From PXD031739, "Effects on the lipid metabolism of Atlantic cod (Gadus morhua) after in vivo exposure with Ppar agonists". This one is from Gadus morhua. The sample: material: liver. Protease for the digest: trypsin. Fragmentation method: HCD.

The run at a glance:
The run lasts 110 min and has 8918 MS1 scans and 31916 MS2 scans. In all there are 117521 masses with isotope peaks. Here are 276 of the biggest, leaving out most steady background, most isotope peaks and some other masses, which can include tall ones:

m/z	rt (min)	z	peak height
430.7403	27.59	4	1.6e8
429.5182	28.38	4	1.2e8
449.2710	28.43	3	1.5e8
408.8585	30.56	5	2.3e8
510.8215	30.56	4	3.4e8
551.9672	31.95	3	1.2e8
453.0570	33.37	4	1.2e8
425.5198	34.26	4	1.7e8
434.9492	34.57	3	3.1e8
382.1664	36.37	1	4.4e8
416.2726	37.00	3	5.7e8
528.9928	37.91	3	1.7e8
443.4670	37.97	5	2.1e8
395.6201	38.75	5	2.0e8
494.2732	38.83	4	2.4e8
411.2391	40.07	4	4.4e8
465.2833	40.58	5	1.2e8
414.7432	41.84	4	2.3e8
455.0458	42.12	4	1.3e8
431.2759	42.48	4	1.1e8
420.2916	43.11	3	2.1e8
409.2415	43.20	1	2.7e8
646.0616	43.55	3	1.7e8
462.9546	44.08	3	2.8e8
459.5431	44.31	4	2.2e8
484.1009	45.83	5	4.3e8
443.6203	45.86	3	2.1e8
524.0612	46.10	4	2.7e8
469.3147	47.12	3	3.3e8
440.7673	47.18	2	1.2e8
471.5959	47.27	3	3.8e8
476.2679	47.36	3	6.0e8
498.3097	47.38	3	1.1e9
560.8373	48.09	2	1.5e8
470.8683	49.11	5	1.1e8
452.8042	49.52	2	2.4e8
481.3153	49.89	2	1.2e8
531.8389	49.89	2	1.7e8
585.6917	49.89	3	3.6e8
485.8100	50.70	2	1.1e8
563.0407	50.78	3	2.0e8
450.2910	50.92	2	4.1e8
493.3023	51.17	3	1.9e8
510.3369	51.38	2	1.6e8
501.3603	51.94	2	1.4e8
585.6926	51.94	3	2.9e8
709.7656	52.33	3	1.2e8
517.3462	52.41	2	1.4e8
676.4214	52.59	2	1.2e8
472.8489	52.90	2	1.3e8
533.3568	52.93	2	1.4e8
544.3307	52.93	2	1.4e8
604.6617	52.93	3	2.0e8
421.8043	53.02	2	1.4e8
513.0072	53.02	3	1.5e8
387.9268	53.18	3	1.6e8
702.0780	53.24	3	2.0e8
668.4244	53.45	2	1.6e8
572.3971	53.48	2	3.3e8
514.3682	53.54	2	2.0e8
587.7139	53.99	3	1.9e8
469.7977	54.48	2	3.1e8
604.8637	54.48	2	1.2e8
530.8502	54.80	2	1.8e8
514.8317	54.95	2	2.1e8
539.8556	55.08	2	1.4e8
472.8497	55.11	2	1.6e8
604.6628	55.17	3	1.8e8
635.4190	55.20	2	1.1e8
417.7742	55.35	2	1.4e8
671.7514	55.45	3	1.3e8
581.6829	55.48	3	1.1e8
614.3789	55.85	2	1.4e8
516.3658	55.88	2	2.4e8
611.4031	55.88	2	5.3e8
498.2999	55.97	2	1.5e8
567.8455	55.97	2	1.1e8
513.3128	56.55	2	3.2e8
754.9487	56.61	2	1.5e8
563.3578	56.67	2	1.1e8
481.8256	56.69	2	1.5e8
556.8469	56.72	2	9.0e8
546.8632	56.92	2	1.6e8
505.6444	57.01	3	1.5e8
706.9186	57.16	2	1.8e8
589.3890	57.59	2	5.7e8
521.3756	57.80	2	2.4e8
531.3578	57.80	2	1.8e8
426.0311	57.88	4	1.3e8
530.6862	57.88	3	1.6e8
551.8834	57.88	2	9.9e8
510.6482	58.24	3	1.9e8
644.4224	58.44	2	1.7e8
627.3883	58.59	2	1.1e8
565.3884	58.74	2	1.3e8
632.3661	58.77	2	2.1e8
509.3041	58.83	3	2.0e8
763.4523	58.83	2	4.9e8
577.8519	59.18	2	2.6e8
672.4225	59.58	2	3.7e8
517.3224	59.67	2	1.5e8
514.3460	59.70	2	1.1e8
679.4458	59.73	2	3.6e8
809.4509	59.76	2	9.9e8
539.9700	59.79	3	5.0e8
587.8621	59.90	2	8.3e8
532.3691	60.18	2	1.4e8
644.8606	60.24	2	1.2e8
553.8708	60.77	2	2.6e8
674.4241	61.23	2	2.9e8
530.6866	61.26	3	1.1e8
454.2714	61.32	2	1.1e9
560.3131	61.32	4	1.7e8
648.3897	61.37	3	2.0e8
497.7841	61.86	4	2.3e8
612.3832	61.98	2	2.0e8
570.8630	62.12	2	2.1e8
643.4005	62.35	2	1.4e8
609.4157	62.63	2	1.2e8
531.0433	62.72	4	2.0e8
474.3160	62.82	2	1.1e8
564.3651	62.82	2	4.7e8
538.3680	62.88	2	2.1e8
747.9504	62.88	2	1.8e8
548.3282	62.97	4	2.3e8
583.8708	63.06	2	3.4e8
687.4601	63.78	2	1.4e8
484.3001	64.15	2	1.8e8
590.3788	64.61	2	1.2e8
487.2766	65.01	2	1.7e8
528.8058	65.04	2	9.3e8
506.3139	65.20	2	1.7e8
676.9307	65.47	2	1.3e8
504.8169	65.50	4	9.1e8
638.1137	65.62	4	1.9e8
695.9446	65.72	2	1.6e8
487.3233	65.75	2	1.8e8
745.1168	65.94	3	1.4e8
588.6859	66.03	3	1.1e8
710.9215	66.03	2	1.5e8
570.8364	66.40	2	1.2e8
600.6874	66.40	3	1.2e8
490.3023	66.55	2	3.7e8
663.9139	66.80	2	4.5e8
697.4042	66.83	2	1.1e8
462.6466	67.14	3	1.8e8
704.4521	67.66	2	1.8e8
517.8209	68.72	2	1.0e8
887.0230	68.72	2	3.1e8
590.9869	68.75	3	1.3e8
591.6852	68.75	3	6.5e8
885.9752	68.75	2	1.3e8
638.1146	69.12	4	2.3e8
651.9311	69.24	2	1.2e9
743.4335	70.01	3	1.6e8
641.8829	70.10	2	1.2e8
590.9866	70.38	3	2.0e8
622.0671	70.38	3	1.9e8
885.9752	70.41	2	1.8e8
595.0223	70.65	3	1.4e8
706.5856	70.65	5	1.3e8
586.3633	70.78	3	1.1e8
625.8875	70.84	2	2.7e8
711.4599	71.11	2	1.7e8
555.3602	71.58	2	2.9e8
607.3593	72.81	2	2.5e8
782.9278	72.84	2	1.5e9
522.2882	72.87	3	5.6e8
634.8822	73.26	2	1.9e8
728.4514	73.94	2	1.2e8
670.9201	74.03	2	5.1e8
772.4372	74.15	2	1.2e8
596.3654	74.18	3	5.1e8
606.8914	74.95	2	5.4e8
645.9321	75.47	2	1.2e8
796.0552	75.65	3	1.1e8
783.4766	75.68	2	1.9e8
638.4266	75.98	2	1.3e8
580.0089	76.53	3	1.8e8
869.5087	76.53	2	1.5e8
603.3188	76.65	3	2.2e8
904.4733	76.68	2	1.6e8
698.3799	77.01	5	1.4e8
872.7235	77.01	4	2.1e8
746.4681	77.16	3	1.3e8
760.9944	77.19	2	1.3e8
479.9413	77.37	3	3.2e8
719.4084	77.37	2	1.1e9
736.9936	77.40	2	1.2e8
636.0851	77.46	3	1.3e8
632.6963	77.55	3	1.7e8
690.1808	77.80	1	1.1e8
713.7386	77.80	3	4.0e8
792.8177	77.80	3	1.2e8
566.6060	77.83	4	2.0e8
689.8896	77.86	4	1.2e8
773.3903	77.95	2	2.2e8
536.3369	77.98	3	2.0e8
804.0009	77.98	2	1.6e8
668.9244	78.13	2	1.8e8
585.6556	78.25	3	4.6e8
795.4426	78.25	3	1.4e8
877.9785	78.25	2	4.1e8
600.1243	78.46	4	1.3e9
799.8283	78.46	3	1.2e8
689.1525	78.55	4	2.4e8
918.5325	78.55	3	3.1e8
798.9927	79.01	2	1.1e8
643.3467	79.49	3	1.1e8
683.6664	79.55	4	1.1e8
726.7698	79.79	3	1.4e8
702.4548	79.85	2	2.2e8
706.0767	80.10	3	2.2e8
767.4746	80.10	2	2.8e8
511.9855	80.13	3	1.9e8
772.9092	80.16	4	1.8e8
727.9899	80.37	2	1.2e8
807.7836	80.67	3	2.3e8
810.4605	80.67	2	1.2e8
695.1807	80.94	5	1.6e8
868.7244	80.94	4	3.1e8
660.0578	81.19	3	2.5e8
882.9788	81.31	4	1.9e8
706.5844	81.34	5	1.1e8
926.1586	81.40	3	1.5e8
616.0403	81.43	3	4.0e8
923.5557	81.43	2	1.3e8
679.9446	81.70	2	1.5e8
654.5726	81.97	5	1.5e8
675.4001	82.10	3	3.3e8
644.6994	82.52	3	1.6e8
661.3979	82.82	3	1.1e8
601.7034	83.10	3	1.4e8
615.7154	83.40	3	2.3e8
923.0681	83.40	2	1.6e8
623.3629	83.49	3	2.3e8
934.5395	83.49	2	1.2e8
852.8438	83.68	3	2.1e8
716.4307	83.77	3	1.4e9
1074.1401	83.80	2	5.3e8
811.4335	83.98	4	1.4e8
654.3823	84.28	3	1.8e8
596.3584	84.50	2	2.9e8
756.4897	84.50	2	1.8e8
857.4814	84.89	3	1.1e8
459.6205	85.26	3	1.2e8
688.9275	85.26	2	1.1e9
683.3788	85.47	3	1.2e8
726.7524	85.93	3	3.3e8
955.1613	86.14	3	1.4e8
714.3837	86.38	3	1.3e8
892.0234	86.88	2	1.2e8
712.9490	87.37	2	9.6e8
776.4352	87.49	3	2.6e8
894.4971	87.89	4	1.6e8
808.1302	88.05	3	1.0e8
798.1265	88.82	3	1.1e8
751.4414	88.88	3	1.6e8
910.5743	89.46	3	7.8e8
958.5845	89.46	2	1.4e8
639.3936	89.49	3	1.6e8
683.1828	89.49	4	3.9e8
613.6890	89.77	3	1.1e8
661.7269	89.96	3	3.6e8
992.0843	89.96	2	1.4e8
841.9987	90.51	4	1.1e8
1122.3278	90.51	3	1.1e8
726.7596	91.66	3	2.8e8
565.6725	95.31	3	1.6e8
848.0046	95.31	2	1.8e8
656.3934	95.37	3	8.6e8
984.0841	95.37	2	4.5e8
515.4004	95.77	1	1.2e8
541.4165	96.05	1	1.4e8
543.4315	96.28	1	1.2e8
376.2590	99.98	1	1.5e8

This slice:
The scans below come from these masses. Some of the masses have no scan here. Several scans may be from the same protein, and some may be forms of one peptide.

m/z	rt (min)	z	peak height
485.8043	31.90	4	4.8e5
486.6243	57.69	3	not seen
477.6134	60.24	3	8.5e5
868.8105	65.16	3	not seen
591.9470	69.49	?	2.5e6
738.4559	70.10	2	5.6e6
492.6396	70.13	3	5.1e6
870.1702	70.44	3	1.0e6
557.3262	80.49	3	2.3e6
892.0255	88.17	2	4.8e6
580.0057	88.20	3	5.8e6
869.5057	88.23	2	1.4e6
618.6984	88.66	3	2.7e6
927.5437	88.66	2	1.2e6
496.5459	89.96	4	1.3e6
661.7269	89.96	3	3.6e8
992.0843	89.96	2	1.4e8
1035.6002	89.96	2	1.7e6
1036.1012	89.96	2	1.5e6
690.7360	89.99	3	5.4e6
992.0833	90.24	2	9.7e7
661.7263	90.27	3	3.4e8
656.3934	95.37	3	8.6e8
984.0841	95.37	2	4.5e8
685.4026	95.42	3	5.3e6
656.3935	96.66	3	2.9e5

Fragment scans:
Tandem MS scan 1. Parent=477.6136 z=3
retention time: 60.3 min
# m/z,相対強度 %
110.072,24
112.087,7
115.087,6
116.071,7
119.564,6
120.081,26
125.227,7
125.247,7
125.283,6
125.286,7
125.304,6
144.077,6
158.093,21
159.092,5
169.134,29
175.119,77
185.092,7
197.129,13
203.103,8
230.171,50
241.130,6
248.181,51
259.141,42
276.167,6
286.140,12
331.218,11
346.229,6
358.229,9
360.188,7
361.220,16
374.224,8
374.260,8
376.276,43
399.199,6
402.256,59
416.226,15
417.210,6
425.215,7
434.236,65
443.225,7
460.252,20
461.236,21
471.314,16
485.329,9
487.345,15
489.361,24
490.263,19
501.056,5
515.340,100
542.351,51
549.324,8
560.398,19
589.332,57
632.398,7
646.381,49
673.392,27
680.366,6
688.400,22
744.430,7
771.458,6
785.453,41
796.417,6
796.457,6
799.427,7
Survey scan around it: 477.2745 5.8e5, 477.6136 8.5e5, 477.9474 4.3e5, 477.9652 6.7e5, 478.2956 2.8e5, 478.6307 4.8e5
Potential peptides:
- (tmt)-TALMPVVESVR: 0.99
Protein: Apolipoprotein A-I (A0A8C4Z1V4)
Peak labels: 175.119 is y1 | 361.220 is y3 | 490.263 is y4 | 589.332 is y5 | 688.400 is y6 | 785.453 is y7 | 331.218 is b1 | 402.256 is b2 | 515.340 is b3 | 646.381 is b4 | 158.093 is y1-NH3 | 374.260 is a2 | 487.345 is a3 | 112.087 is immonium R-NH3 | 230.171 is tag ion

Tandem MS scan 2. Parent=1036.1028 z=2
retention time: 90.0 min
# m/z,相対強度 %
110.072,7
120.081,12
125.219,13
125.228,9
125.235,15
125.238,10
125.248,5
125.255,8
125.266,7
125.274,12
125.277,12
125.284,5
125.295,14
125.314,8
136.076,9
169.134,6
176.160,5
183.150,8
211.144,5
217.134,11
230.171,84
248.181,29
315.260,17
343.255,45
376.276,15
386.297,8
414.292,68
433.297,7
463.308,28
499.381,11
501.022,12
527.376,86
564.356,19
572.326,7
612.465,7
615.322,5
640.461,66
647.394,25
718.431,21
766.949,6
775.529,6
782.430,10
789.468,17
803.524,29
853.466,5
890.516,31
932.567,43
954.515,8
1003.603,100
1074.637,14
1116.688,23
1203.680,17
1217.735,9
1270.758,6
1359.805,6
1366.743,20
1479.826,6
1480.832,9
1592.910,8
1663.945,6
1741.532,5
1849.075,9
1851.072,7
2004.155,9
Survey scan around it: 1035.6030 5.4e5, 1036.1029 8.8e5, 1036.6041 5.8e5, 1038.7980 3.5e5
Potential peptides:
- (tmt)-LALLYEAITAAM(ox)TK(tmt)S with an M+1 precursor: 0.99
Protein: Apolipoprotein A-I (A0A8C4Z1V4)
Peak labels: 463.308 is y2 | 564.356 is y3 | 782.430 is y5 | 853.466 is y6 | 954.515 is y7 | 343.255 is b1 | 414.292 is b2 | 527.376 is b3 | 640.461 is b4 | 803.524 is b5 | 932.567 is b6 | 1003.603 is b7 | 1116.688 is b8 | 1217.735 is b9 | 1359.805 is b11 | 647.394 is y4-CH4SO | 718.431 is y5-CH4SO | 789.468 is y6-CH4SO | 890.516 is y7-CH4SO | 1074.637 is y9-CH4SO | 1203.680 is y10-CH4SO | 1366.743 is y11-CH4SO | 1479.826 is y12-CH4SO | 1592.910 is y13-CH4SO | 1663.945 is y14-CH4SO | 1270.758 is b10-H2O | 315.260 is a1 | 386.297 is a2 | 499.381 is a3 | 612.465 is a4 | 775.529 is a5 | 136.076 is immonium Y | 230.171 is tag ion | 1480.832 is y12-CH4SO 13C

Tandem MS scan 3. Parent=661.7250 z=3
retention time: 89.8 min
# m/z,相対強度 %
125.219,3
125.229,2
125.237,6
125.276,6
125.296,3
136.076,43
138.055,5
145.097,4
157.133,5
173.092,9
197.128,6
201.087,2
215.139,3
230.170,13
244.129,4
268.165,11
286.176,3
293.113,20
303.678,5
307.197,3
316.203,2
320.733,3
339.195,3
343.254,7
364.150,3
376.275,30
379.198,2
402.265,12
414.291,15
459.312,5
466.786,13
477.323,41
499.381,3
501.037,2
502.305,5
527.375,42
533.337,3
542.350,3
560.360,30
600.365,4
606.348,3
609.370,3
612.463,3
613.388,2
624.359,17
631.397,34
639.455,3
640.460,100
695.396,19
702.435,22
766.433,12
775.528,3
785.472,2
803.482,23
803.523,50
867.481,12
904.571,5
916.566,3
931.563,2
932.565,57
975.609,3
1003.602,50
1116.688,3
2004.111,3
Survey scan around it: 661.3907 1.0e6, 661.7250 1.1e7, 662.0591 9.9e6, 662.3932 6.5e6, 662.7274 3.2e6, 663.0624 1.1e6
Potential peptides:
- (tmt)-LALLYEAITAAM(ox)TK(tmt): 0.99
Protein: Apolipoprotein A-I (A0A8C4Z1V4)
Peak labels: 376.275 is y1 | 477.323 is y2 | 624.359 is y3 | 695.396 is y4 | 766.433 is y5 | 867.481 is y6 | 343.254 is b1 | 414.291 is b2 | 527.375 is b3 | 640.460 is b4 | 803.523 is b5 | 932.565 is b6 | 1003.602 is b7 | 1116.688 is b8 | 459.312 is y2-H2O | 560.360 is y3-CH4SO | 606.348 is y3-H2O | 303.678 is y3-H2O^2 | 631.397 is y4-CH4SO | 339.195 is y4-H2O^2 | 702.435 is y5-CH4SO | 803.482 is y6-CH4SO | 916.566 is y7-CH4SO | 499.381 is a3 | 612.463 is a4 | 775.528 is a5 | 904.571 is a6 | 975.609 is a7 | 145.097 is internal-TA-CO | 173.092 is internal-TA | 197.128 is internal-IT-H2O | 201.087 is internal-EA | 215.139 is internal-IT | 244.129 is internal-TAA | 268.165 is internal-AIT-H2O | 286.176 is internal-AIT | 293.113 is internal-YE | 364.150 is internal-YEA | 136.076 is immonium Y | 230.170 is tag ion

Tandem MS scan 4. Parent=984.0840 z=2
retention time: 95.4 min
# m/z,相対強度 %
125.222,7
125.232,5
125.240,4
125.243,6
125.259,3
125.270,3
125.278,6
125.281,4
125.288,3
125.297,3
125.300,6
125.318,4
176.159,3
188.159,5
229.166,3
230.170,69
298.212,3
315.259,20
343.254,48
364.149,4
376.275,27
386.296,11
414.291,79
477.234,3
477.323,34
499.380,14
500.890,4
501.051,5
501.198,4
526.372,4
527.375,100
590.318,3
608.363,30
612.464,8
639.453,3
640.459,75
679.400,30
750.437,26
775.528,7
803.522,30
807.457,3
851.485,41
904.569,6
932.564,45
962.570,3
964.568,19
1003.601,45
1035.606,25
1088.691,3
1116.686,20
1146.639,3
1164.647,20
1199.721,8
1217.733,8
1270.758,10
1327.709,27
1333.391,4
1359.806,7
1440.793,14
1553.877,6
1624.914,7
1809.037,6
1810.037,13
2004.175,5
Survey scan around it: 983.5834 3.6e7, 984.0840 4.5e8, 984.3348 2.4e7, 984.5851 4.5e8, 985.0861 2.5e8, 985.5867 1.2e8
Relative to scan 3, the neutral mass is about 16.00 Da lighter. Shared peaks include that scan's b3, b4, b5, b6, b7, b8, y1 and y2. Shifted by that mass: scan 3's y3 to 608.363, y4 to 679.400, y5 to 750.437, y6 to 851.485.
Potential peptides:
- (tmt)-LALLYEAITAAMTK(tmt): 0.99
Protein: Apolipoprotein A-I (A0A8C4Z1V4)
Peak labels: 376.275 is y1 | 477.323 is y2 | 608.363 is y3 | 679.400 is y4 | 750.437 is y5 | 851.485 is y6 | 964.568 is y7 | 1035.606 is y8 | 1164.647 is y9 | 1327.709 is y10 | 1440.793 is y11 | 1553.877 is y12 | 1624.914 is y13 | 343.254 is b1 | 414.291 is b2 | 527.375 is b3 | 640.459 is b4 | 803.522 is b5 | 932.564 is b6 | 1003.601 is b7 | 1116.686 is b8 | 1217.733 is b9 | 1359.806 is b11 | 1146.639 is y9-H2O | 1199.721 is b9-H2O | 1270.758 is b10-H2O | 315.259 is a1 | 386.296 is a2 | 499.380 is a3 | 612.464 is a4 | 775.528 is a5 | 904.569 is a6 | 1088.691 is a8 | 298.212 is internal-ALL | 364.149 is internal-YEA | 477.234 is internal-LYEA | 230.170 is tag ion

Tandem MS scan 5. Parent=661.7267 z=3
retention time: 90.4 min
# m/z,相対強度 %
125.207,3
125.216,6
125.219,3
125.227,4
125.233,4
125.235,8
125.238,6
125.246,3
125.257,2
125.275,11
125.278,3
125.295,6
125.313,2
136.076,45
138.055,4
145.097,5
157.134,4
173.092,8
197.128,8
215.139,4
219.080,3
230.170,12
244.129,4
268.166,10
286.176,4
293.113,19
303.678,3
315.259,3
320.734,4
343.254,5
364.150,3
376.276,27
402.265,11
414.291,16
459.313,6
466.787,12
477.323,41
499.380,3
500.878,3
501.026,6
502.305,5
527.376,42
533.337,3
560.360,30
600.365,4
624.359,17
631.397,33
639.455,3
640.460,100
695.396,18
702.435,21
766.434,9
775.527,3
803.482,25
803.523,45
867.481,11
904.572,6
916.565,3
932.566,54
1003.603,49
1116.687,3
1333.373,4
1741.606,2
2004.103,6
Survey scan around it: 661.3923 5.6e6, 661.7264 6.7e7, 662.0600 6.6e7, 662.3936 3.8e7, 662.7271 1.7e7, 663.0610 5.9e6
The same precursor as scan 3. Recurring here: that scan's b7, b8, y1, y2, y3, y4, y5 and y6.
Potential peptides:
- (tmt)-LALLYEAITAAM(ox)TK(tmt): 0.99
Protein: Apolipoprotein A-I (A0A8C4Z1V4)
Peak labels: 376.276 is y1 | 477.323 is y2 | 624.359 is y3 | 695.396 is y4 | 766.434 is y5 | 867.481 is y6 | 343.254 is b1 | 414.291 is b2 | 527.376 is b3 | 640.460 is b4 | 803.523 is b5 | 932.566 is b6 | 1003.603 is b7 | 1116.687 is b8 | 459.313 is y2-H2O | 560.360 is y3-CH4SO | 303.678 is y3-H2O^2 | 631.397 is y4-CH4SO | 702.435 is y5-CH4SO | 803.482 is y6-CH4SO | 916.565 is y7-CH4SO | 315.259 is a1 | 499.380 is a3 | 775.527 is a5 | 904.572 is a6 | 145.097 is internal-TA-CO | 173.092 is internal-TA | 197.128 is internal-IT-H2O | 215.139 is internal-IT | 219.080 is internal-AM(ox) | 244.129 is internal-TAA | 268.166 is internal-AIT-H2O | 286.176 is internal-AIT | 293.113 is internal-YE | 364.150 is internal-YEA | 136.076 is immonium Y | 230.170 is tag ion

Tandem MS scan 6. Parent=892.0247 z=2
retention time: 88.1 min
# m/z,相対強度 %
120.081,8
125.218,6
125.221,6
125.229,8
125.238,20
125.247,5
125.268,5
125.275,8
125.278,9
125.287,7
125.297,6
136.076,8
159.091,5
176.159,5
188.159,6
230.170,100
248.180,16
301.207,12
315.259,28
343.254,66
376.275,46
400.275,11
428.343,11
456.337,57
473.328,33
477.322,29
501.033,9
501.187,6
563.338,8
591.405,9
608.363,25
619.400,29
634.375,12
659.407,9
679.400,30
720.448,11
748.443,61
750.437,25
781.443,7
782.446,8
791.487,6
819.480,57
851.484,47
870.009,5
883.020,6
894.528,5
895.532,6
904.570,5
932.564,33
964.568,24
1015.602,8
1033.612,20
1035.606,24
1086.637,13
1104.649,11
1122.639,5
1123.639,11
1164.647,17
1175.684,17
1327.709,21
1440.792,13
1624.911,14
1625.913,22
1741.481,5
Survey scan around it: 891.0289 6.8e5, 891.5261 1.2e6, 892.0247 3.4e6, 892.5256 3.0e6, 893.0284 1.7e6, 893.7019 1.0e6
Compared with scan 4, this peptide measures about 184.12 Da lighter. Recurring here: that scan's y4, y5, y6, y7, y8, y9, y10 and y11. Moved by the same mass: that scan's b4 to 456.337 (b2 here), b5 to 619.400 (b3 here), b6 to 748.443 (b4 here), b7 to 819.480 (b5 here), b8 to 932.564 (b6 here).
Potential peptides:
- (tmt)-LLYEAITAAMTK(tmt): 0.99
Protein: Apolipoprotein A-I (A0A8C4Z1V4)
Peak labels: 376.275 is y1 | 477.322 is y2 | 608.363 is y3 | 679.400 is y4 | 750.437 is y5 | 851.484 is y6 | 964.568 is y7 | 1035.606 is y8 | 1164.647 is y9 | 1327.709 is y10 | 1440.792 is y11 | 343.254 is b1 | 456.337 is b2 | 619.400 is b3 | 748.443 is b4 | 819.480 is b5 | 932.564 is b6 | 1033.612 is b7 | 1104.649 is b8 | 1175.684 is b9 | 1015.602 is b7-H2O | 1086.637 is b8-H2O | 315.259 is a1 | 428.343 is a2 | 591.405 is a3 | 720.448 is a4 | 791.487 is a5 | 904.570 is a6 | 883.020 is parent-H2O^2 | 136.076 is immonium Y | 230.170 is tag ion

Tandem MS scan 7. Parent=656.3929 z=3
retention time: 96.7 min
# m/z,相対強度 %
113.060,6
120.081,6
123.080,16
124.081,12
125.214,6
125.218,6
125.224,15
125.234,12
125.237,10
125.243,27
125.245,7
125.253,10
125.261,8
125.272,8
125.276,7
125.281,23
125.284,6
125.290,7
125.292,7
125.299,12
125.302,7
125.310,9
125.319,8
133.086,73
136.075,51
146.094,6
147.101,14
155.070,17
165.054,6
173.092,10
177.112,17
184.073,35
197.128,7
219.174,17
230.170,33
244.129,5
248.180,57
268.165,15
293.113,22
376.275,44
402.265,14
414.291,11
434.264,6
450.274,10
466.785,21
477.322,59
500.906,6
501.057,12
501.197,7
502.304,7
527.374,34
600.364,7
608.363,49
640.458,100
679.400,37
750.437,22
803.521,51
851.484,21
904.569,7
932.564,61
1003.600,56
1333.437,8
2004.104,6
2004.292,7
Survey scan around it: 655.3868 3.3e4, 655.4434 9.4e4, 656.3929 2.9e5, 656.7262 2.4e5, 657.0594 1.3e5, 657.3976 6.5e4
Same neutral mass as scan 4, at another charge. Recurring here: scan 4's b6, b7, y1, y2, y3, y4, y5 and y6.
Potential peptides:
- (tmt)-LALLYEAITAAMTK(tmt): 0.99
Protein: Apolipoprotein A-I (A0A8C4Z1V4)
Peak labels: 376.275 is y1 | 477.322 is y2 | 608.363 is y3 | 679.400 is y4 | 750.437 is y5 | 851.484 is y6 | 414.291 is b2 | 527.374 is b3 | 640.458 is b4 | 803.521 is b5 | 932.564 is b6 | 1003.600 is b7 | 904.569 is a6 | 173.092 is internal-TA | 244.129 is internal-TAA | 293.113 is internal-YE | 136.075 is immonium Y | 230.170 is tag ion

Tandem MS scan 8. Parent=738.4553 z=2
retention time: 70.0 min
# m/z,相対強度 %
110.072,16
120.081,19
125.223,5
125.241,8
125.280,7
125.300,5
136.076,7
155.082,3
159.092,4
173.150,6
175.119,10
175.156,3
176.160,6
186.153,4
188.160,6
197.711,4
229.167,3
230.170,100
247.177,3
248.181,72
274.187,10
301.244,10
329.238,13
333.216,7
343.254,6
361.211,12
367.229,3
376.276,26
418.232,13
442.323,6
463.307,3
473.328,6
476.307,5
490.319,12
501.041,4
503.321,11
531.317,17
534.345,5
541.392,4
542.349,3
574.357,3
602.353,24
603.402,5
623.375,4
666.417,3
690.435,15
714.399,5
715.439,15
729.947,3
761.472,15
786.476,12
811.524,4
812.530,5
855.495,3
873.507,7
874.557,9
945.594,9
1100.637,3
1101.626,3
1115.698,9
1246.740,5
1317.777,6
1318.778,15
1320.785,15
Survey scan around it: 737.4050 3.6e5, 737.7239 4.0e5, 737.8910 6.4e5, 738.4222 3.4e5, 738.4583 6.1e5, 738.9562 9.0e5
Potential peptides:
- (tmt)-MGLALASLNK(tmt): 0.99
Protein: SGTA homodimerisation domain-containing protein (sgta, A0A8C5CPP3)
Peak labels: 376.276 is y1 | 490.319 is y2 | 603.402 is y3 | 690.435 is y4 | 761.472 is y5 | 874.557 is y6 | 945.594 is y7 | 1115.698 is y9 | 361.211 is b1 | 418.232 is b2 | 531.317 is b3 | 602.353 is b4 | 715.439 is b5 | 786.476 is b6 | 873.507 is b7 | 1100.637 is b9 | 855.495 is b7-H2O | 333.216 is a1 | 503.321 is a3 | 574.357 is a4 | 729.947 is parent-NH3^2 | 230.170 is tag ion

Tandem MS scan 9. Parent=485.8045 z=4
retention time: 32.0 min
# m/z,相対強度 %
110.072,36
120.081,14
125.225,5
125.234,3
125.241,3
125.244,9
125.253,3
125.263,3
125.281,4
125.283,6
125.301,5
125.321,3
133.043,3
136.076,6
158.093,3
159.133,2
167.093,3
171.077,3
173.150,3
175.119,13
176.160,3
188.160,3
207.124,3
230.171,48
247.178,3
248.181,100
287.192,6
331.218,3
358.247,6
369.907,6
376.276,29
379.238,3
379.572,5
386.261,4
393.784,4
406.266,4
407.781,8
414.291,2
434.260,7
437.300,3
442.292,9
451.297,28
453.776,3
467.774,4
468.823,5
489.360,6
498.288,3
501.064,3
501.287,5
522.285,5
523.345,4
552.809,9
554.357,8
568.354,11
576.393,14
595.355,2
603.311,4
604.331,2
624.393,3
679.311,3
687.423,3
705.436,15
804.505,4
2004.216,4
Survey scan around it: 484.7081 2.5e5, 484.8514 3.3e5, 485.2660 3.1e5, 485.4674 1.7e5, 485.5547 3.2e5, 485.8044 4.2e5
Potential peptides:
- (tmt)-K(tmt)QVSPHVESLK(tmt) with an M+1 precursor: 0.99
Protein: Apolipoprotein A-I (A0A8C4Z1V4)
Peak labels: 376.276 is y1 | 489.360 is y2 | 576.393 is y3 | 705.436 is y4 | 804.505 is y5 | 358.247 is b2^2 | 407.781 is b3^2 | 451.297 is b4^2 | 568.354 is b6^2 | 379.238 is b6^3 | 687.423 is y4-H2O | 442.292 is b4-H2O^2 | 110.072 is immonium H | 230.171 is tag ion | 379.572 is b6^3 13C

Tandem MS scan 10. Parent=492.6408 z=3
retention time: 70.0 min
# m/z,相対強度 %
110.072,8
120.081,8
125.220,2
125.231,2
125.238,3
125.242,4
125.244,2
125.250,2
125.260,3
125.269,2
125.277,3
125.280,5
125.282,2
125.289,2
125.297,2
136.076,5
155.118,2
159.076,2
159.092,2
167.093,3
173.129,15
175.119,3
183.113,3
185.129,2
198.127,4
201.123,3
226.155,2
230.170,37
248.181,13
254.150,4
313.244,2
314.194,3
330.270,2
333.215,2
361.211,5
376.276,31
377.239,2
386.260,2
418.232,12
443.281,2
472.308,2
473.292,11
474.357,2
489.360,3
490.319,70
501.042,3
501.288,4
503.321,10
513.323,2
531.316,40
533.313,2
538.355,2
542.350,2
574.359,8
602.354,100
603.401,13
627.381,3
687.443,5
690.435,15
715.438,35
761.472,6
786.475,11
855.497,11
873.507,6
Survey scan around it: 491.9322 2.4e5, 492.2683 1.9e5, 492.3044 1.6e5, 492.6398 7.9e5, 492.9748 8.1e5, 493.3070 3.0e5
The same neutral mass as scan 8, at another charge and at about the same time. Recurring here: that scan's b5, b6, b7, y1, y2, y3, y4 and y5.
Potential peptides:
- (tmt)-MGLALASLNK(tmt): 0.99
Protein: SGTA homodimerisation domain-containing protein (sgta, A0A8C5CPP3)
Peak labels: 376.276 is y1 | 490.319 is y2 | 603.401 is y3 | 690.435 is y4 | 761.472 is y5 | 361.211 is b1 | 418.232 is b2 | 531.316 is b3 | 602.354 is b4 | 715.438 is b5 | 786.475 is b6 | 873.507 is b7 | 472.308 is y2-H2O | 855.497 is b7-H2O | 333.215 is a1 | 503.321 is a3 | 574.359 is a4 | 687.443 is a5 | 159.076 is internal-AS | 173.129 is internal-SL-CO | 183.113 is internal-SL-H2O | 185.129 is internal-LA | 201.123 is internal-SL | 230.170 is tag ion

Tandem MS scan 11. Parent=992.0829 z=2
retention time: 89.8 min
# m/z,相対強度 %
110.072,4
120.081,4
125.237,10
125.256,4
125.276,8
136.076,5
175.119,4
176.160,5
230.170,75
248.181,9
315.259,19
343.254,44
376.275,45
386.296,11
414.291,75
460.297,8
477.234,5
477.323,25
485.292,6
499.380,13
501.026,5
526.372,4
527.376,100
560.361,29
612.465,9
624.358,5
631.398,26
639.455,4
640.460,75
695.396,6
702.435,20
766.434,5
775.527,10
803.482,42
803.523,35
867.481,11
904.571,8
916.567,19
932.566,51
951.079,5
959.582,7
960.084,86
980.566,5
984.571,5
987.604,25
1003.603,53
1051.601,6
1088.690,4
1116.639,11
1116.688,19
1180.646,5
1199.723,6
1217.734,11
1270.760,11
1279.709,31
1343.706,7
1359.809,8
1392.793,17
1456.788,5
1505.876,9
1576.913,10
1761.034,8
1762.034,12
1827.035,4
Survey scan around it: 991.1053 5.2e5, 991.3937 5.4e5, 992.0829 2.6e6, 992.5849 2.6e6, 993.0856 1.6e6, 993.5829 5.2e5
Same neutral mass as scan 3, in a different charge state and at about the same time. Recurring here: that scan's b7, b8, y1, y2, y3, y4, y5 and y6.
Potential peptides:
- (tmt)-LALLYEAITAAM(ox)TK(tmt): 0.99
Protein: Apolipoprotein A-I (A0A8C4Z1V4)
Peak labels: 376.275 is y1 | 477.323 is y2 | 624.358 is y3 | 695.396 is y4 | 766.434 is y5 | 867.481 is y6 | 980.566 is y7 | 1051.601 is y8 | 1180.646 is y9 | 1343.706 is y10 | 1456.788 is y11 | 343.254 is b1 | 414.291 is b2 | 527.376 is b3 | 640.460 is b4 | 803.523 is b5 | 932.566 is b6 | 1003.603 is b7 | 1116.688 is b8 | 1217.734 is b9 | 1359.809 is b11 | 460.297 is y2-NH3 | 560.361 is y3-CH4SO | 631.398 is y4-CH4SO | 702.435 is y5-CH4SO | 803.482 is y6-CH4SO | 916.567 is y7-CH4SO | 987.604 is y8-CH4SO | 1279.709 is y10-CH4SO | 1392.793 is y11-CH4SO | 1505.876 is y12-CH4SO | 1576.913 is y13-CH4SO | 1199.723 is b9-H2O | 1270.760 is b10-H2O | 315.259 is a1 | 386.296 is a2 | 499.380 is a3 | 612.465 is a4 | 775.527 is a5 | 904.571 is a6 | 1088.690 is a8 | 960.084 is parent-CH4SO^2 | 477.234 is internal-LYEA | 136.076 is immonium Y | 230.170 is tag ion

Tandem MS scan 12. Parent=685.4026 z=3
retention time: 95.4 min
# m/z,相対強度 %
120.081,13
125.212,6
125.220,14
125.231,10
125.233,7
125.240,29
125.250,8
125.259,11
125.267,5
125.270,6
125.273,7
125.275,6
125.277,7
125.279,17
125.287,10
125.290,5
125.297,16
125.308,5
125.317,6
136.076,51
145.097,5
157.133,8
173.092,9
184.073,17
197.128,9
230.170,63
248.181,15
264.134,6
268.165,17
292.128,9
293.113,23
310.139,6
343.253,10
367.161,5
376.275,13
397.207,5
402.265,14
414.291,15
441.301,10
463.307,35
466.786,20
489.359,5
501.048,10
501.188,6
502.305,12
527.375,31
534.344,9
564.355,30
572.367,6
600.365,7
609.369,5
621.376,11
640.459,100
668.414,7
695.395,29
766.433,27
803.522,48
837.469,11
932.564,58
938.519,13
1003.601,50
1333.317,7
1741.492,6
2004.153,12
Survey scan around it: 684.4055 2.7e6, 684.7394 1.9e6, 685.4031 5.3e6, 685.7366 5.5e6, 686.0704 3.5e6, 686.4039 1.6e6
Compared with scan 7, this peptide measures about 87.03 Da heavier. Recurring here: scan 7's b2, b3, b4, b5, b6 and b7. Shifted by that mass: scan 7's y1 to 463.307 (y2 here), y2 to 564.355 (y3 here), y3 to 695.395 (y4 here), y4 to 766.433 (y5 here), y5 to 837.469 (y6 here).
Potential peptides:
- (tmt)-LALLYEAITAAMTK(tmt)S: 0.99
Protein: Apolipoprotein A-I (A0A8C4Z1V4)
Peak labels: 463.307 is y2 | 564.355 is y3 | 695.395 is y4 | 766.433 is y5 | 837.469 is y6 | 938.519 is y7 | 343.253 is b1 | 414.291 is b2 | 527.375 is b3 | 640.459 is b4 | 803.522 is b5 | 932.564 is b6 | 1003.601 is b7 | 145.097 is internal-TA-CO | 173.092 is internal-TA | 293.113 is internal-YE | 136.076 is immonium Y | 230.170 is tag ion

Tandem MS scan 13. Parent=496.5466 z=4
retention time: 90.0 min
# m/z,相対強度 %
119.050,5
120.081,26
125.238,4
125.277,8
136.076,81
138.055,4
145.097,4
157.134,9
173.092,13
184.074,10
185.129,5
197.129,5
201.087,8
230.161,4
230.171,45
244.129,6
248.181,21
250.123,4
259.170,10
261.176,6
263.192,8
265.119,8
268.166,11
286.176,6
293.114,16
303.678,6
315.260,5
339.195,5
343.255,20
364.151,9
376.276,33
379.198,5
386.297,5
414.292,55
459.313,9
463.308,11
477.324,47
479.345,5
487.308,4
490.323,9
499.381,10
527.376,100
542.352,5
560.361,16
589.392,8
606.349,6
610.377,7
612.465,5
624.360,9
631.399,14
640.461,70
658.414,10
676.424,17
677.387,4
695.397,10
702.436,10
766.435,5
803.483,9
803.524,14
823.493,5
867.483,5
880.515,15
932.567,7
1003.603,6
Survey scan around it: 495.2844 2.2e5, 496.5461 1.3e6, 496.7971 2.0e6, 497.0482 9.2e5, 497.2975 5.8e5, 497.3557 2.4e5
Same neutral mass as scan 5, in a different charge state and at about the same time. The peaks in common include that scan's b6, b7, y1, y2, y3, y4, y5 and y6.
Potential peptides:
- (tmt)-LALLYEAITAAM(ox)TK(tmt): 0.99
Protein: Apolipoprotein A-I (A0A8C4Z1V4)
Peak labels: 376.276 is y1 | 477.324 is y2 | 624.360 is y3 | 695.397 is y4 | 766.435 is y5 | 867.483 is y6 | 343.255 is b1 | 414.292 is b2 | 527.376 is b3 | 640.461 is b4 | 803.524 is b5 | 932.567 is b6 | 1003.603 is b7 | 459.313 is y2-H2O | 230.161 is y2-H2O^2 | 560.361 is y3-CH4SO | 606.349 is y3-H2O | 303.678 is y3-H2O^2 | 631.399 is y4-CH4SO | 677.387 is y4-H2O | 339.195 is y4-H2O^2 | 702.436 is y5-CH4SO | 803.483 is y6-CH4SO | 315.260 is a1 | 386.297 is a2 | 499.381 is a3 | 612.465 is a4 | 145.097 is internal-TA-CO | 157.134 is internal-AL-CO | 173.092 is internal-TA | 185.129 is internal-AL | 201.087 is internal-EA | 244.129 is internal-TAA | 265.119 is internal-YE-CO | 268.166 is internal-AIT-H2O | 286.176 is internal-AIT | 293.114 is internal-YE | 364.151 is internal-YEA | 136.076 is immonium Y | 230.171 is tag ion

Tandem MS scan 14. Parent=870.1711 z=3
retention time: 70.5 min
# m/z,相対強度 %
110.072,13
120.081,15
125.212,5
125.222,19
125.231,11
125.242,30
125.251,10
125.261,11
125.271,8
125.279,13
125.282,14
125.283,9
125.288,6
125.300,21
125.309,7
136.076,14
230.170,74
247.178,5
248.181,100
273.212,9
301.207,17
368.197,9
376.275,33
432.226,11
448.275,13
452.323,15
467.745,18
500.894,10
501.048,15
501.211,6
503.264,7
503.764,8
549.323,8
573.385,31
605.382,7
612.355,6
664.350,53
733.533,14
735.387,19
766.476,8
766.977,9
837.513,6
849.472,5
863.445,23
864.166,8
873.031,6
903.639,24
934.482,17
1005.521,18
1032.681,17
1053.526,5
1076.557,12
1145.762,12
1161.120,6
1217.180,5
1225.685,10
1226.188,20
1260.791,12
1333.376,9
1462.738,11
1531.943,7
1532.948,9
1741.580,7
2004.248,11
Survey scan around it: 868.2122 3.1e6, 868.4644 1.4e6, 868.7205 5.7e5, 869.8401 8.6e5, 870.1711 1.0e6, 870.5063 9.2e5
Potential peptides:
- (tmt)-AFTDAQAAAGTLDIEGIK(tmt)K(tmt) with an M+1 precursor: 0.99
Protein: Apolipoprotein A-I (A0A8C4Z1V4)
Peak labels: 376.275 is y1 | 733.533 is y2 | 903.639 is y4 | 452.323 is y4^2 | 1032.681 is y5 | 1145.762 is y6 | 573.385 is y6^2 | 1260.791 is y7 | 1531.943 is y10 | 766.476 is y10^2 | 837.513 is y12^2 | 873.031 is y13^2 | 301.207 is b1 | 448.275 is b2 | 549.323 is b3 | 664.350 is b4 | 735.387 is b5 | 863.445 is b6 | 934.482 is b7 | 1005.521 is b8 | 1076.557 is b9 | 1462.738 is b13 | 273.212 is a1 | 864.166 is parent-NH3^3 | 120.081 is immonium F | 230.170 is tag ion | 766.977 is y10^2 13C | 1532.948 is y10 13C

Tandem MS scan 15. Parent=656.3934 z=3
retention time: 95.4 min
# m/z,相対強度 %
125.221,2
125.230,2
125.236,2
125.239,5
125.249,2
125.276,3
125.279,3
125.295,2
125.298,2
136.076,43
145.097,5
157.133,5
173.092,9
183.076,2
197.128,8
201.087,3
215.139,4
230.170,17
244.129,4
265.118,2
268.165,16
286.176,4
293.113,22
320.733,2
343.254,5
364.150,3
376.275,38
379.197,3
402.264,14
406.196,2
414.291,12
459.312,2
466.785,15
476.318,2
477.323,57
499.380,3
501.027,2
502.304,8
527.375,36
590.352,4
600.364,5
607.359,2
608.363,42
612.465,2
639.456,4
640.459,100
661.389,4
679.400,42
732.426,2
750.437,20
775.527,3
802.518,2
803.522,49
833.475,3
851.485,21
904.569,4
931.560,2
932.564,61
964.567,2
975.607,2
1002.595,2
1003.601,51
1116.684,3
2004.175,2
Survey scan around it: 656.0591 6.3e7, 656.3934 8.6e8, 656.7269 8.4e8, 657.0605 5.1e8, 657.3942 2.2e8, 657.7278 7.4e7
Same precursor as scan 7. Shared peaks include that scan's b6, b7, y1, y2, y3, y4, y5 and y6.
Potential peptides:
- (tmt)-LALLYEAITAAMTK(tmt): 0.99
Protein: Apolipoprotein A-I (A0A8C4Z1V4)
Peak labels: 376.275 is y1 | 477.323 is y2 | 608.363 is y3 | 679.400 is y4 | 750.437 is y5 | 851.485 is y6 | 964.567 is y7 | 343.254 is b1 | 414.291 is b2 | 527.375 is b3 | 640.459 is b4 | 803.522 is b5 | 932.564 is b6 | 1003.601 is b7 | 1116.684 is b8 | 459.312 is y2-H2O | 590.352 is y3-H2O | 661.389 is y4-H2O | 732.426 is y5-H2O | 833.475 is y6-H2O | 499.380 is a3 | 612.465 is a4 | 775.527 is a5 | 904.569 is a6 | 975.607 is a7 | 145.097 is internal-TA-CO | 173.092 is internal-TA | 183.076 is internal-EA-H2O | 197.128 is internal-IT-H2O | 201.087 is internal-EA | 215.139 is internal-IT | 244.129 is internal-TAA | 265.118 is internal-YE-CO | 268.165 is internal-AIT-H2O | 286.176 is internal-AIT | 293.113 is internal-YE | 364.150 is internal-YEA | 406.196 is internal-LYE | 136.076 is immonium Y | 230.170 is tag ion

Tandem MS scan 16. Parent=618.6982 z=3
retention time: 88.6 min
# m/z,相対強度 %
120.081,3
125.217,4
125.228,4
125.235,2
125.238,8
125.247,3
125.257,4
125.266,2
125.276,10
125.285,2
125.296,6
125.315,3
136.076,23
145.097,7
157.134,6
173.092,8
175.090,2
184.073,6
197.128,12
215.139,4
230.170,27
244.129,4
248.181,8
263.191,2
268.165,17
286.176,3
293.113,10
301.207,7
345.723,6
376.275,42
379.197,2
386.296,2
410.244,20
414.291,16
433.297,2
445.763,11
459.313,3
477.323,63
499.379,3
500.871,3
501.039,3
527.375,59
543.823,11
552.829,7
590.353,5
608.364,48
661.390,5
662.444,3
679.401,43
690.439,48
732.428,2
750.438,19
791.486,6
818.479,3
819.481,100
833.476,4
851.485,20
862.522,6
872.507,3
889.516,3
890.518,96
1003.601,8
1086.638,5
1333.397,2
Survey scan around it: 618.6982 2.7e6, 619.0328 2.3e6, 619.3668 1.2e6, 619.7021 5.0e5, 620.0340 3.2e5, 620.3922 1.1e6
Relative to scan 6, this peptide measures about 71.04 Da heavier. The peaks in common include scan 6's y1, y2, y3, y4, y5 and y6. Moved by the same mass: scan 6's b1 to 414.291 (b2 here), b2 to 527.375 (b3 here), b3 to 690.439 (b4 here), b4 to 819.481 (b5 here), b5 to 890.518 (b6 here).
Potential peptides:
- (tmt)-ALLYEAITAAMTK(tmt): 0.99
Protein: Apolipoprotein A-I (A0A8C4Z1V4)
Peak labels: 376.275 is y1 | 477.323 is y2 | 608.364 is y3 | 679.401 is y4 | 750.438 is y5 | 851.485 is y6 | 301.207 is b1 | 414.291 is b2 | 527.375 is b3 | 690.439 is b4 | 819.481 is b5 | 890.518 is b6 | 1003.601 is b7 | 459.313 is y2-H2O | 590.353 is y3-H2O | 661.390 is y4-H2O | 732.428 is y5-H2O | 833.476 is y6-H2O | 872.507 is b6-H2O | 1086.638 is b8-H2O | 386.296 is a2 | 499.379 is a3 | 662.444 is a4 | 791.486 is a5 | 862.522 is a6 | 145.097 is internal-TA-CO | 173.092 is internal-TA | 197.128 is internal-IT-H2O | 215.139 is internal-IT | 244.129 is internal-TAA | 268.165 is internal-AIT-H2O | 286.176 is internal-AIT | 293.113 is internal-YE | 136.076 is immonium Y | 230.170 is tag ion

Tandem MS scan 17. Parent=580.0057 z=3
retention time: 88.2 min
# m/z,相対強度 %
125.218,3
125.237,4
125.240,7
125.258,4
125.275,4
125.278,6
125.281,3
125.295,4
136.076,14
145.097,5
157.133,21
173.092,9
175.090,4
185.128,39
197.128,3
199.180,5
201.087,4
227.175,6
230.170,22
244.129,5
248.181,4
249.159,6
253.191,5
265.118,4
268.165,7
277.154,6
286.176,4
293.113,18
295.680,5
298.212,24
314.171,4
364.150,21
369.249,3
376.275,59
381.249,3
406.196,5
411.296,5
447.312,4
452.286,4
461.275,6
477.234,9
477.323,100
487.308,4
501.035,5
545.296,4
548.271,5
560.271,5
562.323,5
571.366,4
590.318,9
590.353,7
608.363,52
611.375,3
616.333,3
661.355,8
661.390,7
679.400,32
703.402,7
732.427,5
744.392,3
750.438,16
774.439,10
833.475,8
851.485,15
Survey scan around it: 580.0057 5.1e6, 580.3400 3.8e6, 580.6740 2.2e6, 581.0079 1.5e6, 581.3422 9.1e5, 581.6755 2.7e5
Relative to scan 4, this peptide measures about 229.16 Da lighter. Recurring here: that scan's y1, y2, y3, y4, y5 and y6. Moved by the same mass: that scan's b2 to 185.128, b3 to 298.212, b4 to 411.296, b6 to 703.402, b7 to 774.439.
Potential peptides:
- LALLYEAITAAMTK(tmt): 0.99
Protein: Apolipoprotein A-I (A0A8C4Z1V4)
Peak labels: 376.275 is y1 | 477.323 is y2 | 608.363 is y3 | 679.400 is y4 | 750.438 is y5 | 851.485 is y6 | 185.128 is b2 | 298.212 is b3 | 411.296 is b4 | 703.402 is b6 | 774.439 is b7 | 590.353 is y3-H2O | 295.680 is y3-H2O^2 | 661.390 is y4-H2O | 732.427 is y5-H2O | 833.475 is y6-H2O | 157.133 is a2 | 145.097 is internal-TA-CO | 173.092 is internal-TA | 199.180 is internal-LL-CO | 201.087 is internal-EA | 227.175 is internal-LL | 244.129 is internal-TAA | 249.159 is internal-LY-CO | 265.118 is internal-YE-CO | 268.165 is internal-AIT-H2O | 277.154 is internal-LY | 286.176 is internal-AIT | 293.113 is internal-YE | 314.171 is internal-EAI | 364.150 is internal-YEA | 406.196 is internal-LYE | 461.275 is internal-ALLY | 477.234 is internal-LYEA | 136.076 is immonium Y | 230.170 is tag ion

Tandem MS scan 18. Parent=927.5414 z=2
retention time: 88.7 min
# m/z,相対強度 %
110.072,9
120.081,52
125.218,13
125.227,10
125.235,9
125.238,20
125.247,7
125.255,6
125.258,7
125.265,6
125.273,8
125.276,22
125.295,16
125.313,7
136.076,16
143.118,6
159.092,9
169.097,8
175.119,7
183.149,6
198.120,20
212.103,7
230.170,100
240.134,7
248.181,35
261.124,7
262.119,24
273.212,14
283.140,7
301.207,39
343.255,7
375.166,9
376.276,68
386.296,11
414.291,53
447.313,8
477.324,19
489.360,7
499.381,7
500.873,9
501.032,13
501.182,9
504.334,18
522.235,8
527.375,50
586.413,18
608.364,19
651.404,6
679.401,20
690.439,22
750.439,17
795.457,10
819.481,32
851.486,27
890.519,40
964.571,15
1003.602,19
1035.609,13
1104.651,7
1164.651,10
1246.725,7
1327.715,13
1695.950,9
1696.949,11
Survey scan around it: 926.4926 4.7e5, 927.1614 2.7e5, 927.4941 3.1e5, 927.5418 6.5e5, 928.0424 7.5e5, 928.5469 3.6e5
The same neutral mass as scan 16, in a different charge state and at about the same time. Recurring here: scan 16's b6, b7, y1, y2, y3, y4, y5 and y6.
Potential peptides:
- (tmt)-ALLYEAITAAMTK(tmt): 0.99
Protein: Apolipoprotein A-I (A0A8C4Z1V4)
Peak labels: 376.276 is y1 | 477.324 is y2 | 608.364 is y3 | 679.401 is y4 | 750.439 is y5 | 851.486 is y6 | 964.571 is y7 | 1035.609 is y8 | 1164.651 is y9 | 1327.715 is y10 | 301.207 is b1 | 414.291 is b2 | 527.375 is b3 | 690.439 is b4 | 819.481 is b5 | 890.519 is b6 | 1003.602 is b7 | 1104.651 is b8 | 1246.725 is b10 | 273.212 is a1 | 386.296 is a2 | 499.381 is a3 | 136.076 is immonium Y | 230.170 is tag ion

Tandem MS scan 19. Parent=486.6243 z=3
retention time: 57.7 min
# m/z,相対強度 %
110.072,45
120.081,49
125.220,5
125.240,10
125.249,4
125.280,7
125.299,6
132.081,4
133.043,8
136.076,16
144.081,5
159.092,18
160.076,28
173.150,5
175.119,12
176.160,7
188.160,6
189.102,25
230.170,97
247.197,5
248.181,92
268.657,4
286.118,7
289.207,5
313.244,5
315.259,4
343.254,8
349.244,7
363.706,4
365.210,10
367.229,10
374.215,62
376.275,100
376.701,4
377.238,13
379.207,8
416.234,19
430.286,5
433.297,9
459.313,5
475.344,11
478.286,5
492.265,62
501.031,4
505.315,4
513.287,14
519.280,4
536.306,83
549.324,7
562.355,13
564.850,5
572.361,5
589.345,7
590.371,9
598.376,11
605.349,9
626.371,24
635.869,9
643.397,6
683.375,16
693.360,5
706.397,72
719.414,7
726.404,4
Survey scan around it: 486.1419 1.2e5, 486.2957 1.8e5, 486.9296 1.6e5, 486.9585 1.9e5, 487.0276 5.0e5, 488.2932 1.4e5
Potential peptides:
- (tmt)-ADPLIEDVK(tmt): 0.95
Protein: Apolipoprotein A-I (A0A8C4Z1V4)
Peak labels: 376.275 is y1 | 475.344 is y2 | 590.371 is y3 | 719.414 is y4 | 416.234 is b2 | 513.287 is b3 | 626.371 is b4 | 572.361 is y3-H2O | 598.376 is a4 | 230.170 is tag ion

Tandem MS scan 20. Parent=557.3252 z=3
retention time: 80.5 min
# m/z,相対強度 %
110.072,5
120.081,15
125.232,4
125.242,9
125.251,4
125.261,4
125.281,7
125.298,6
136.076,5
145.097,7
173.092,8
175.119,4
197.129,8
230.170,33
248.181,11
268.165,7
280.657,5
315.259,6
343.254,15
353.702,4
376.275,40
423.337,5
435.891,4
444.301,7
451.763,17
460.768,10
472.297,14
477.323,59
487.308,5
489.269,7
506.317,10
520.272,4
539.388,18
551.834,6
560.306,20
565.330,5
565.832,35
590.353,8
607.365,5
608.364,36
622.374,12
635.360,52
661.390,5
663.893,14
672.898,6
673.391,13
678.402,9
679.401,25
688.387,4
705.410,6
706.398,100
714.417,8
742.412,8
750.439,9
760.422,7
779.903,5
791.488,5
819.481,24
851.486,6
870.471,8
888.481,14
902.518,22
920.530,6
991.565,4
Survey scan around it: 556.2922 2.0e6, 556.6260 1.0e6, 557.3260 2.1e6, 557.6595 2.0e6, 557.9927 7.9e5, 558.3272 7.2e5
Compared with scan 17, this peptide measures about 68.04 Da lighter. The peaks in common include that scan's y1, y2, y3, y4, y5 and y6. Moved by the same mass: scan 17's b4 to 343.254 (b1 here), b6 to 635.360 (b3 here), b7 to 706.398 (b4 here).
Potential peptides:
- (tmt)-LYEAITAAMTK(tmt): 0.99
Protein: Apolipoprotein A-I (A0A8C4Z1V4)
Peak labels: 376.275 is y1 | 477.323 is y2 | 608.364 is y3 | 679.401 is y4 | 750.439 is y5 | 851.486 is y6 | 343.254 is b1 | 506.317 is b2 | 635.360 is b3 | 706.398 is b4 | 819.481 is b5 | 920.530 is b6 | 991.565 is b7 | 590.353 is y3-H2O | 661.390 is y4-H2O | 688.387 is b4-H2O | 902.518 is b6-H2O | 315.259 is a1 | 607.365 is a3 | 678.402 is a4 | 791.488 is a5 | 145.097 is internal-TA-CO | 173.092 is internal-TA | 136.076 is immonium Y | 230.170 is tag ion

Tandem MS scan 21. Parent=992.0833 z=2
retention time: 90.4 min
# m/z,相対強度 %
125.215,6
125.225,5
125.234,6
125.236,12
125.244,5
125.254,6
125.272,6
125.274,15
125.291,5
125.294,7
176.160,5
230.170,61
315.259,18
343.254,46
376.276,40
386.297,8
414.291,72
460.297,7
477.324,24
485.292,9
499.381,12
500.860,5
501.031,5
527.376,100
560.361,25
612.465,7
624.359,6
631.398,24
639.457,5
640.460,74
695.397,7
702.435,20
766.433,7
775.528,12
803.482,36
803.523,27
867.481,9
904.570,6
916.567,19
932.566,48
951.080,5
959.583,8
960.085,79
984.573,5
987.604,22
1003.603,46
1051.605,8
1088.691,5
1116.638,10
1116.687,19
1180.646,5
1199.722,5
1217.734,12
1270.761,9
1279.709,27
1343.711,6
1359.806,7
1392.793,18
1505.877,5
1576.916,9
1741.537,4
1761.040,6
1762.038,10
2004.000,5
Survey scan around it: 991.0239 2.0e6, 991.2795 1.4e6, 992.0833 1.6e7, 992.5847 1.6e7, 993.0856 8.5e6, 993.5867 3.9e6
The same precursor as scan 11. Shared peaks include scan 11's y2, y3, y4, y5, y6, y8, y9 and y10.
Potential peptides:
- (tmt)-LALLYEAITAAM(ox)TK(tmt): 0.99
Protein: Apolipoprotein A-I (A0A8C4Z1V4)
Peak labels: 376.276 is y1 | 477.324 is y2 | 624.359 is y3 | 695.397 is y4 | 766.433 is y5 | 867.481 is y6 | 1051.605 is y8 | 1180.646 is y9 | 1343.711 is y10 | 343.254 is b1 | 414.291 is b2 | 527.376 is b3 | 640.460 is b4 | 803.523 is b5 | 932.566 is b6 | 1003.603 is b7 | 1116.687 is b8 | 1217.734 is b9 | 1359.806 is b11 | 460.297 is y2-NH3 | 560.361 is y3-CH4SO | 631.398 is y4-CH4SO | 702.435 is y5-CH4SO | 803.482 is y6-CH4SO | 916.567 is y7-CH4SO | 987.604 is y8-CH4SO | 1279.709 is y10-CH4SO | 1392.793 is y11-CH4SO | 1505.877 is y12-CH4SO | 1576.916 is y13-CH4SO | 1199.722 is b9-H2O | 1270.761 is b10-H2O | 315.259 is a1 | 386.297 is a2 | 499.381 is a3 | 612.465 is a4 | 775.528 is a5 | 904.570 is a6 | 1088.691 is a8 | 960.085 is parent-CH4SO^2 | 230.170 is tag ion

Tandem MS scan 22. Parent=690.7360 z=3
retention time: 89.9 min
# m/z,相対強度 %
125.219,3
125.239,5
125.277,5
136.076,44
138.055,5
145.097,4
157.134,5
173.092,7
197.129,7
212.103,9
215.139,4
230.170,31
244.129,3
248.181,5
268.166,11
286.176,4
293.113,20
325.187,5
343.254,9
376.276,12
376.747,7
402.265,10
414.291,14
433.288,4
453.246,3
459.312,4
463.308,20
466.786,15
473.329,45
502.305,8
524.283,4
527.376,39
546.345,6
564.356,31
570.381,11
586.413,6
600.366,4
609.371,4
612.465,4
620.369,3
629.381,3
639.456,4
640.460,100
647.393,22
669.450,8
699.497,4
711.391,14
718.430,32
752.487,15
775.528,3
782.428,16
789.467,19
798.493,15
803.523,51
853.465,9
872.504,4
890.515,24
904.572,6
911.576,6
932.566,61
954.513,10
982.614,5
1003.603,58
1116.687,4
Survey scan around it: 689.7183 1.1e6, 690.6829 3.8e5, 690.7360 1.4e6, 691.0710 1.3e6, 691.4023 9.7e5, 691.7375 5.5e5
Against scan 12, the neutral mass is about 16.00 Da heavier. Recurring here: scan 12's b2, b3, b4, b5, b6, b7, y2 and y3. Moved by the same mass: scan 12's y4 to 711.391, y5 to 782.428, y6 to 853.465, y7 to 954.513.
Potential peptides:
- (tmt)-LALLYEAITAAM(ox)TK(tmt)S: 0.99
Protein: Apolipoprotein A-I (A0A8C4Z1V4)
Peak labels: 463.308 is y2 | 564.356 is y3 | 711.391 is y4 | 782.428 is y5 | 853.465 is y6 | 954.513 is y7 | 343.254 is b1 | 414.291 is b2 | 527.376 is b3 | 640.460 is b4 | 803.523 is b5 | 932.566 is b6 | 1003.603 is b7 | 1116.687 is b8 | 546.345 is y3-H2O | 647.393 is y4-CH4SO | 718.430 is y5-CH4SO | 789.467 is y6-CH4SO | 890.515 is y7-CH4SO | 612.465 is a4 | 775.528 is a5 | 904.572 is a6 | 145.097 is internal-TA-CO | 173.092 is internal-TA | 197.129 is internal-IT-H2O | 215.139 is internal-IT | 244.129 is internal-TAA | 268.166 is internal-AIT-H2O | 286.176 is internal-AIT | 293.113 is internal-YE | 459.312 is internal-TK(tmt) | 136.076 is immonium Y | 230.170 is tag ion

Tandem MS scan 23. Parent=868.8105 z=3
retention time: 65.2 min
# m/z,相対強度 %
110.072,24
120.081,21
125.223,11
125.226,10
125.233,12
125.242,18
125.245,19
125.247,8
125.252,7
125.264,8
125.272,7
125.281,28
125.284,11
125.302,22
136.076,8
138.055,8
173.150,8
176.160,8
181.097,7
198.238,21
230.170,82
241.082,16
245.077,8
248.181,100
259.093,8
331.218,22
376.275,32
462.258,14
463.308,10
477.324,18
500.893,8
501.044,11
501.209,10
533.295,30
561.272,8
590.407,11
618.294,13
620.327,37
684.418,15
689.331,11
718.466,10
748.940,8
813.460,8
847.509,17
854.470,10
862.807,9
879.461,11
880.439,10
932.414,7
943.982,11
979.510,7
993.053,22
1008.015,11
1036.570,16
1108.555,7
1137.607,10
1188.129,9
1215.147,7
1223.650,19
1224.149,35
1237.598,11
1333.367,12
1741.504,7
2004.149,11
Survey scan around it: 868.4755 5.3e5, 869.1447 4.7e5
Potential peptides:
- (tmt)-TMASPYVEEYK(tmt)EQLTK(tmt): 0.99
Protein: Apolipoprotein A-I (A0A8C4Z1V4)
Peak labels: 376.275 is y1 | 477.324 is y2 | 590.407 is y3 | 718.466 is y4 | 847.509 is y5 | 684.418 is y7^2 | 748.940 is y8^2 | 813.460 is y9^2 | 993.053 is y12^2 | 1036.570 is y13^2 | 1137.607 is y15^2 | 331.218 is b1 | 462.258 is b2 | 533.295 is b3 | 620.327 is b4 | 880.439 is b6 | 979.510 is b7 | 1108.555 is b8 | 1237.598 is b9 | 879.461 is b11^2 | 943.982 is b12^2 | 1008.015 is b13^2 | 862.807 is parent-H2O^3 | 136.076 is immonium Y | 230.170 is tag ion

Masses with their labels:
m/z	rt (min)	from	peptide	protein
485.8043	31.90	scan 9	(tmt)-K(tmt)QVSPHVESLK(tmt) with an M+1 precursor	Apolipoprotein A-I (A0A8C4Z1V4)
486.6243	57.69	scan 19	(tmt)-ADPLIEDVK(tmt)	Apolipoprotein A-I (A0A8C4Z1V4)
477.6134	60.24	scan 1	(tmt)-TALMPVVESVR	Apolipoprotein A-I (A0A8C4Z1V4)
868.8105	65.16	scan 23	(tmt)-TMASPYVEEYK(tmt)EQLTK(tmt)	Apolipoprotein A-I (A0A8C4Z1V4)
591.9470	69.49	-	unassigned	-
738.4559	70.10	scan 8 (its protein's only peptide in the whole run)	(tmt)-MGLALASLNK(tmt)	sgta (rests on one peptide)
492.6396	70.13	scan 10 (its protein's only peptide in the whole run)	(tmt)-MGLALASLNK(tmt)	sgta (rests on one peptide)
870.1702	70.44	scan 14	(tmt)-AFTDAQAAAGTLDIEGIK(tmt)K(tmt) with an M+1 precursor	Apolipoprotein A-I (A0A8C4Z1V4)
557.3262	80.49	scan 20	(tmt)-LYEAITAAMTK(tmt)	Apolipoprotein A-I (A0A8C4Z1V4)
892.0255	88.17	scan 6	(tmt)-LLYEAITAAMTK(tmt)	Apolipoprotein A-I (A0A8C4Z1V4)
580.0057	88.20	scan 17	LALLYEAITAAMTK(tmt)	Apolipoprotein A-I (A0A8C4Z1V4)
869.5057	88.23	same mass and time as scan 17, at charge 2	LALLYEAITAAMTK(tmt)	Apolipoprotein A-I (A0A8C4Z1V4)
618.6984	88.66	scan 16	(tmt)-ALLYEAITAAMTK(tmt)	Apolipoprotein A-I (A0A8C4Z1V4)
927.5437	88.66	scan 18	(tmt)-ALLYEAITAAMTK(tmt)	Apolipoprotein A-I (A0A8C4Z1V4)
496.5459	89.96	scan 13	(tmt)-LALLYEAITAAM(ox)TK(tmt)	Apolipoprotein A-I (A0A8C4Z1V4)
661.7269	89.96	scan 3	(tmt)-LALLYEAITAAM(ox)TK(tmt)	Apolipoprotein A-I (A0A8C4Z1V4)
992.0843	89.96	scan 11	(tmt)-LALLYEAITAAM(ox)TK(tmt)	Apolipoprotein A-I (A0A8C4Z1V4)
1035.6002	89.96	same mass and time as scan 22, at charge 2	(tmt)-LALLYEAITAAM(ox)TK(tmt)S	Apolipoprotein A-I (A0A8C4Z1V4)
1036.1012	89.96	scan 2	(tmt)-LALLYEAITAAM(ox)TK(tmt)S with an M+1 precursor	Apolipoprotein A-I (A0A8C4Z1V4)
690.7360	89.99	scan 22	(tmt)-LALLYEAITAAM(ox)TK(tmt)S	Apolipoprotein A-I (A0A8C4Z1V4)
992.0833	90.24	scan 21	(tmt)-LALLYEAITAAM(ox)TK(tmt)	Apolipoprotein A-I (A0A8C4Z1V4)
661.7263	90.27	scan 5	(tmt)-LALLYEAITAAM(ox)TK(tmt)	Apolipoprotein A-I (A0A8C4Z1V4)
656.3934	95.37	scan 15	(tmt)-LALLYEAITAAMTK(tmt)	Apolipoprotein A-I (A0A8C4Z1V4)
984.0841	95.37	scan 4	(tmt)-LALLYEAITAAMTK(tmt)	Apolipoprotein A-I (A0A8C4Z1V4)
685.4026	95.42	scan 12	(tmt)-LALLYEAITAAMTK(tmt)S	Apolipoprotein A-I (A0A8C4Z1V4)
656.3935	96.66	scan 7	(tmt)-LALLYEAITAAMTK(tmt)	Apolipoprotein A-I (A0A8C4Z1V4)

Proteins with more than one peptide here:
- Scans 1, 2, 3, 4, 5, 6, 7, 9, 11, 12, 13, 14, 15, 16, 17, 18, 19, 20, 21, 22 and 23: 10 peptides of Apolipoprotein A-I (A0A8C4Z1V4). These scans cover residues 213-223, 235-279, 282-290 and 293-307 of its 307 residues.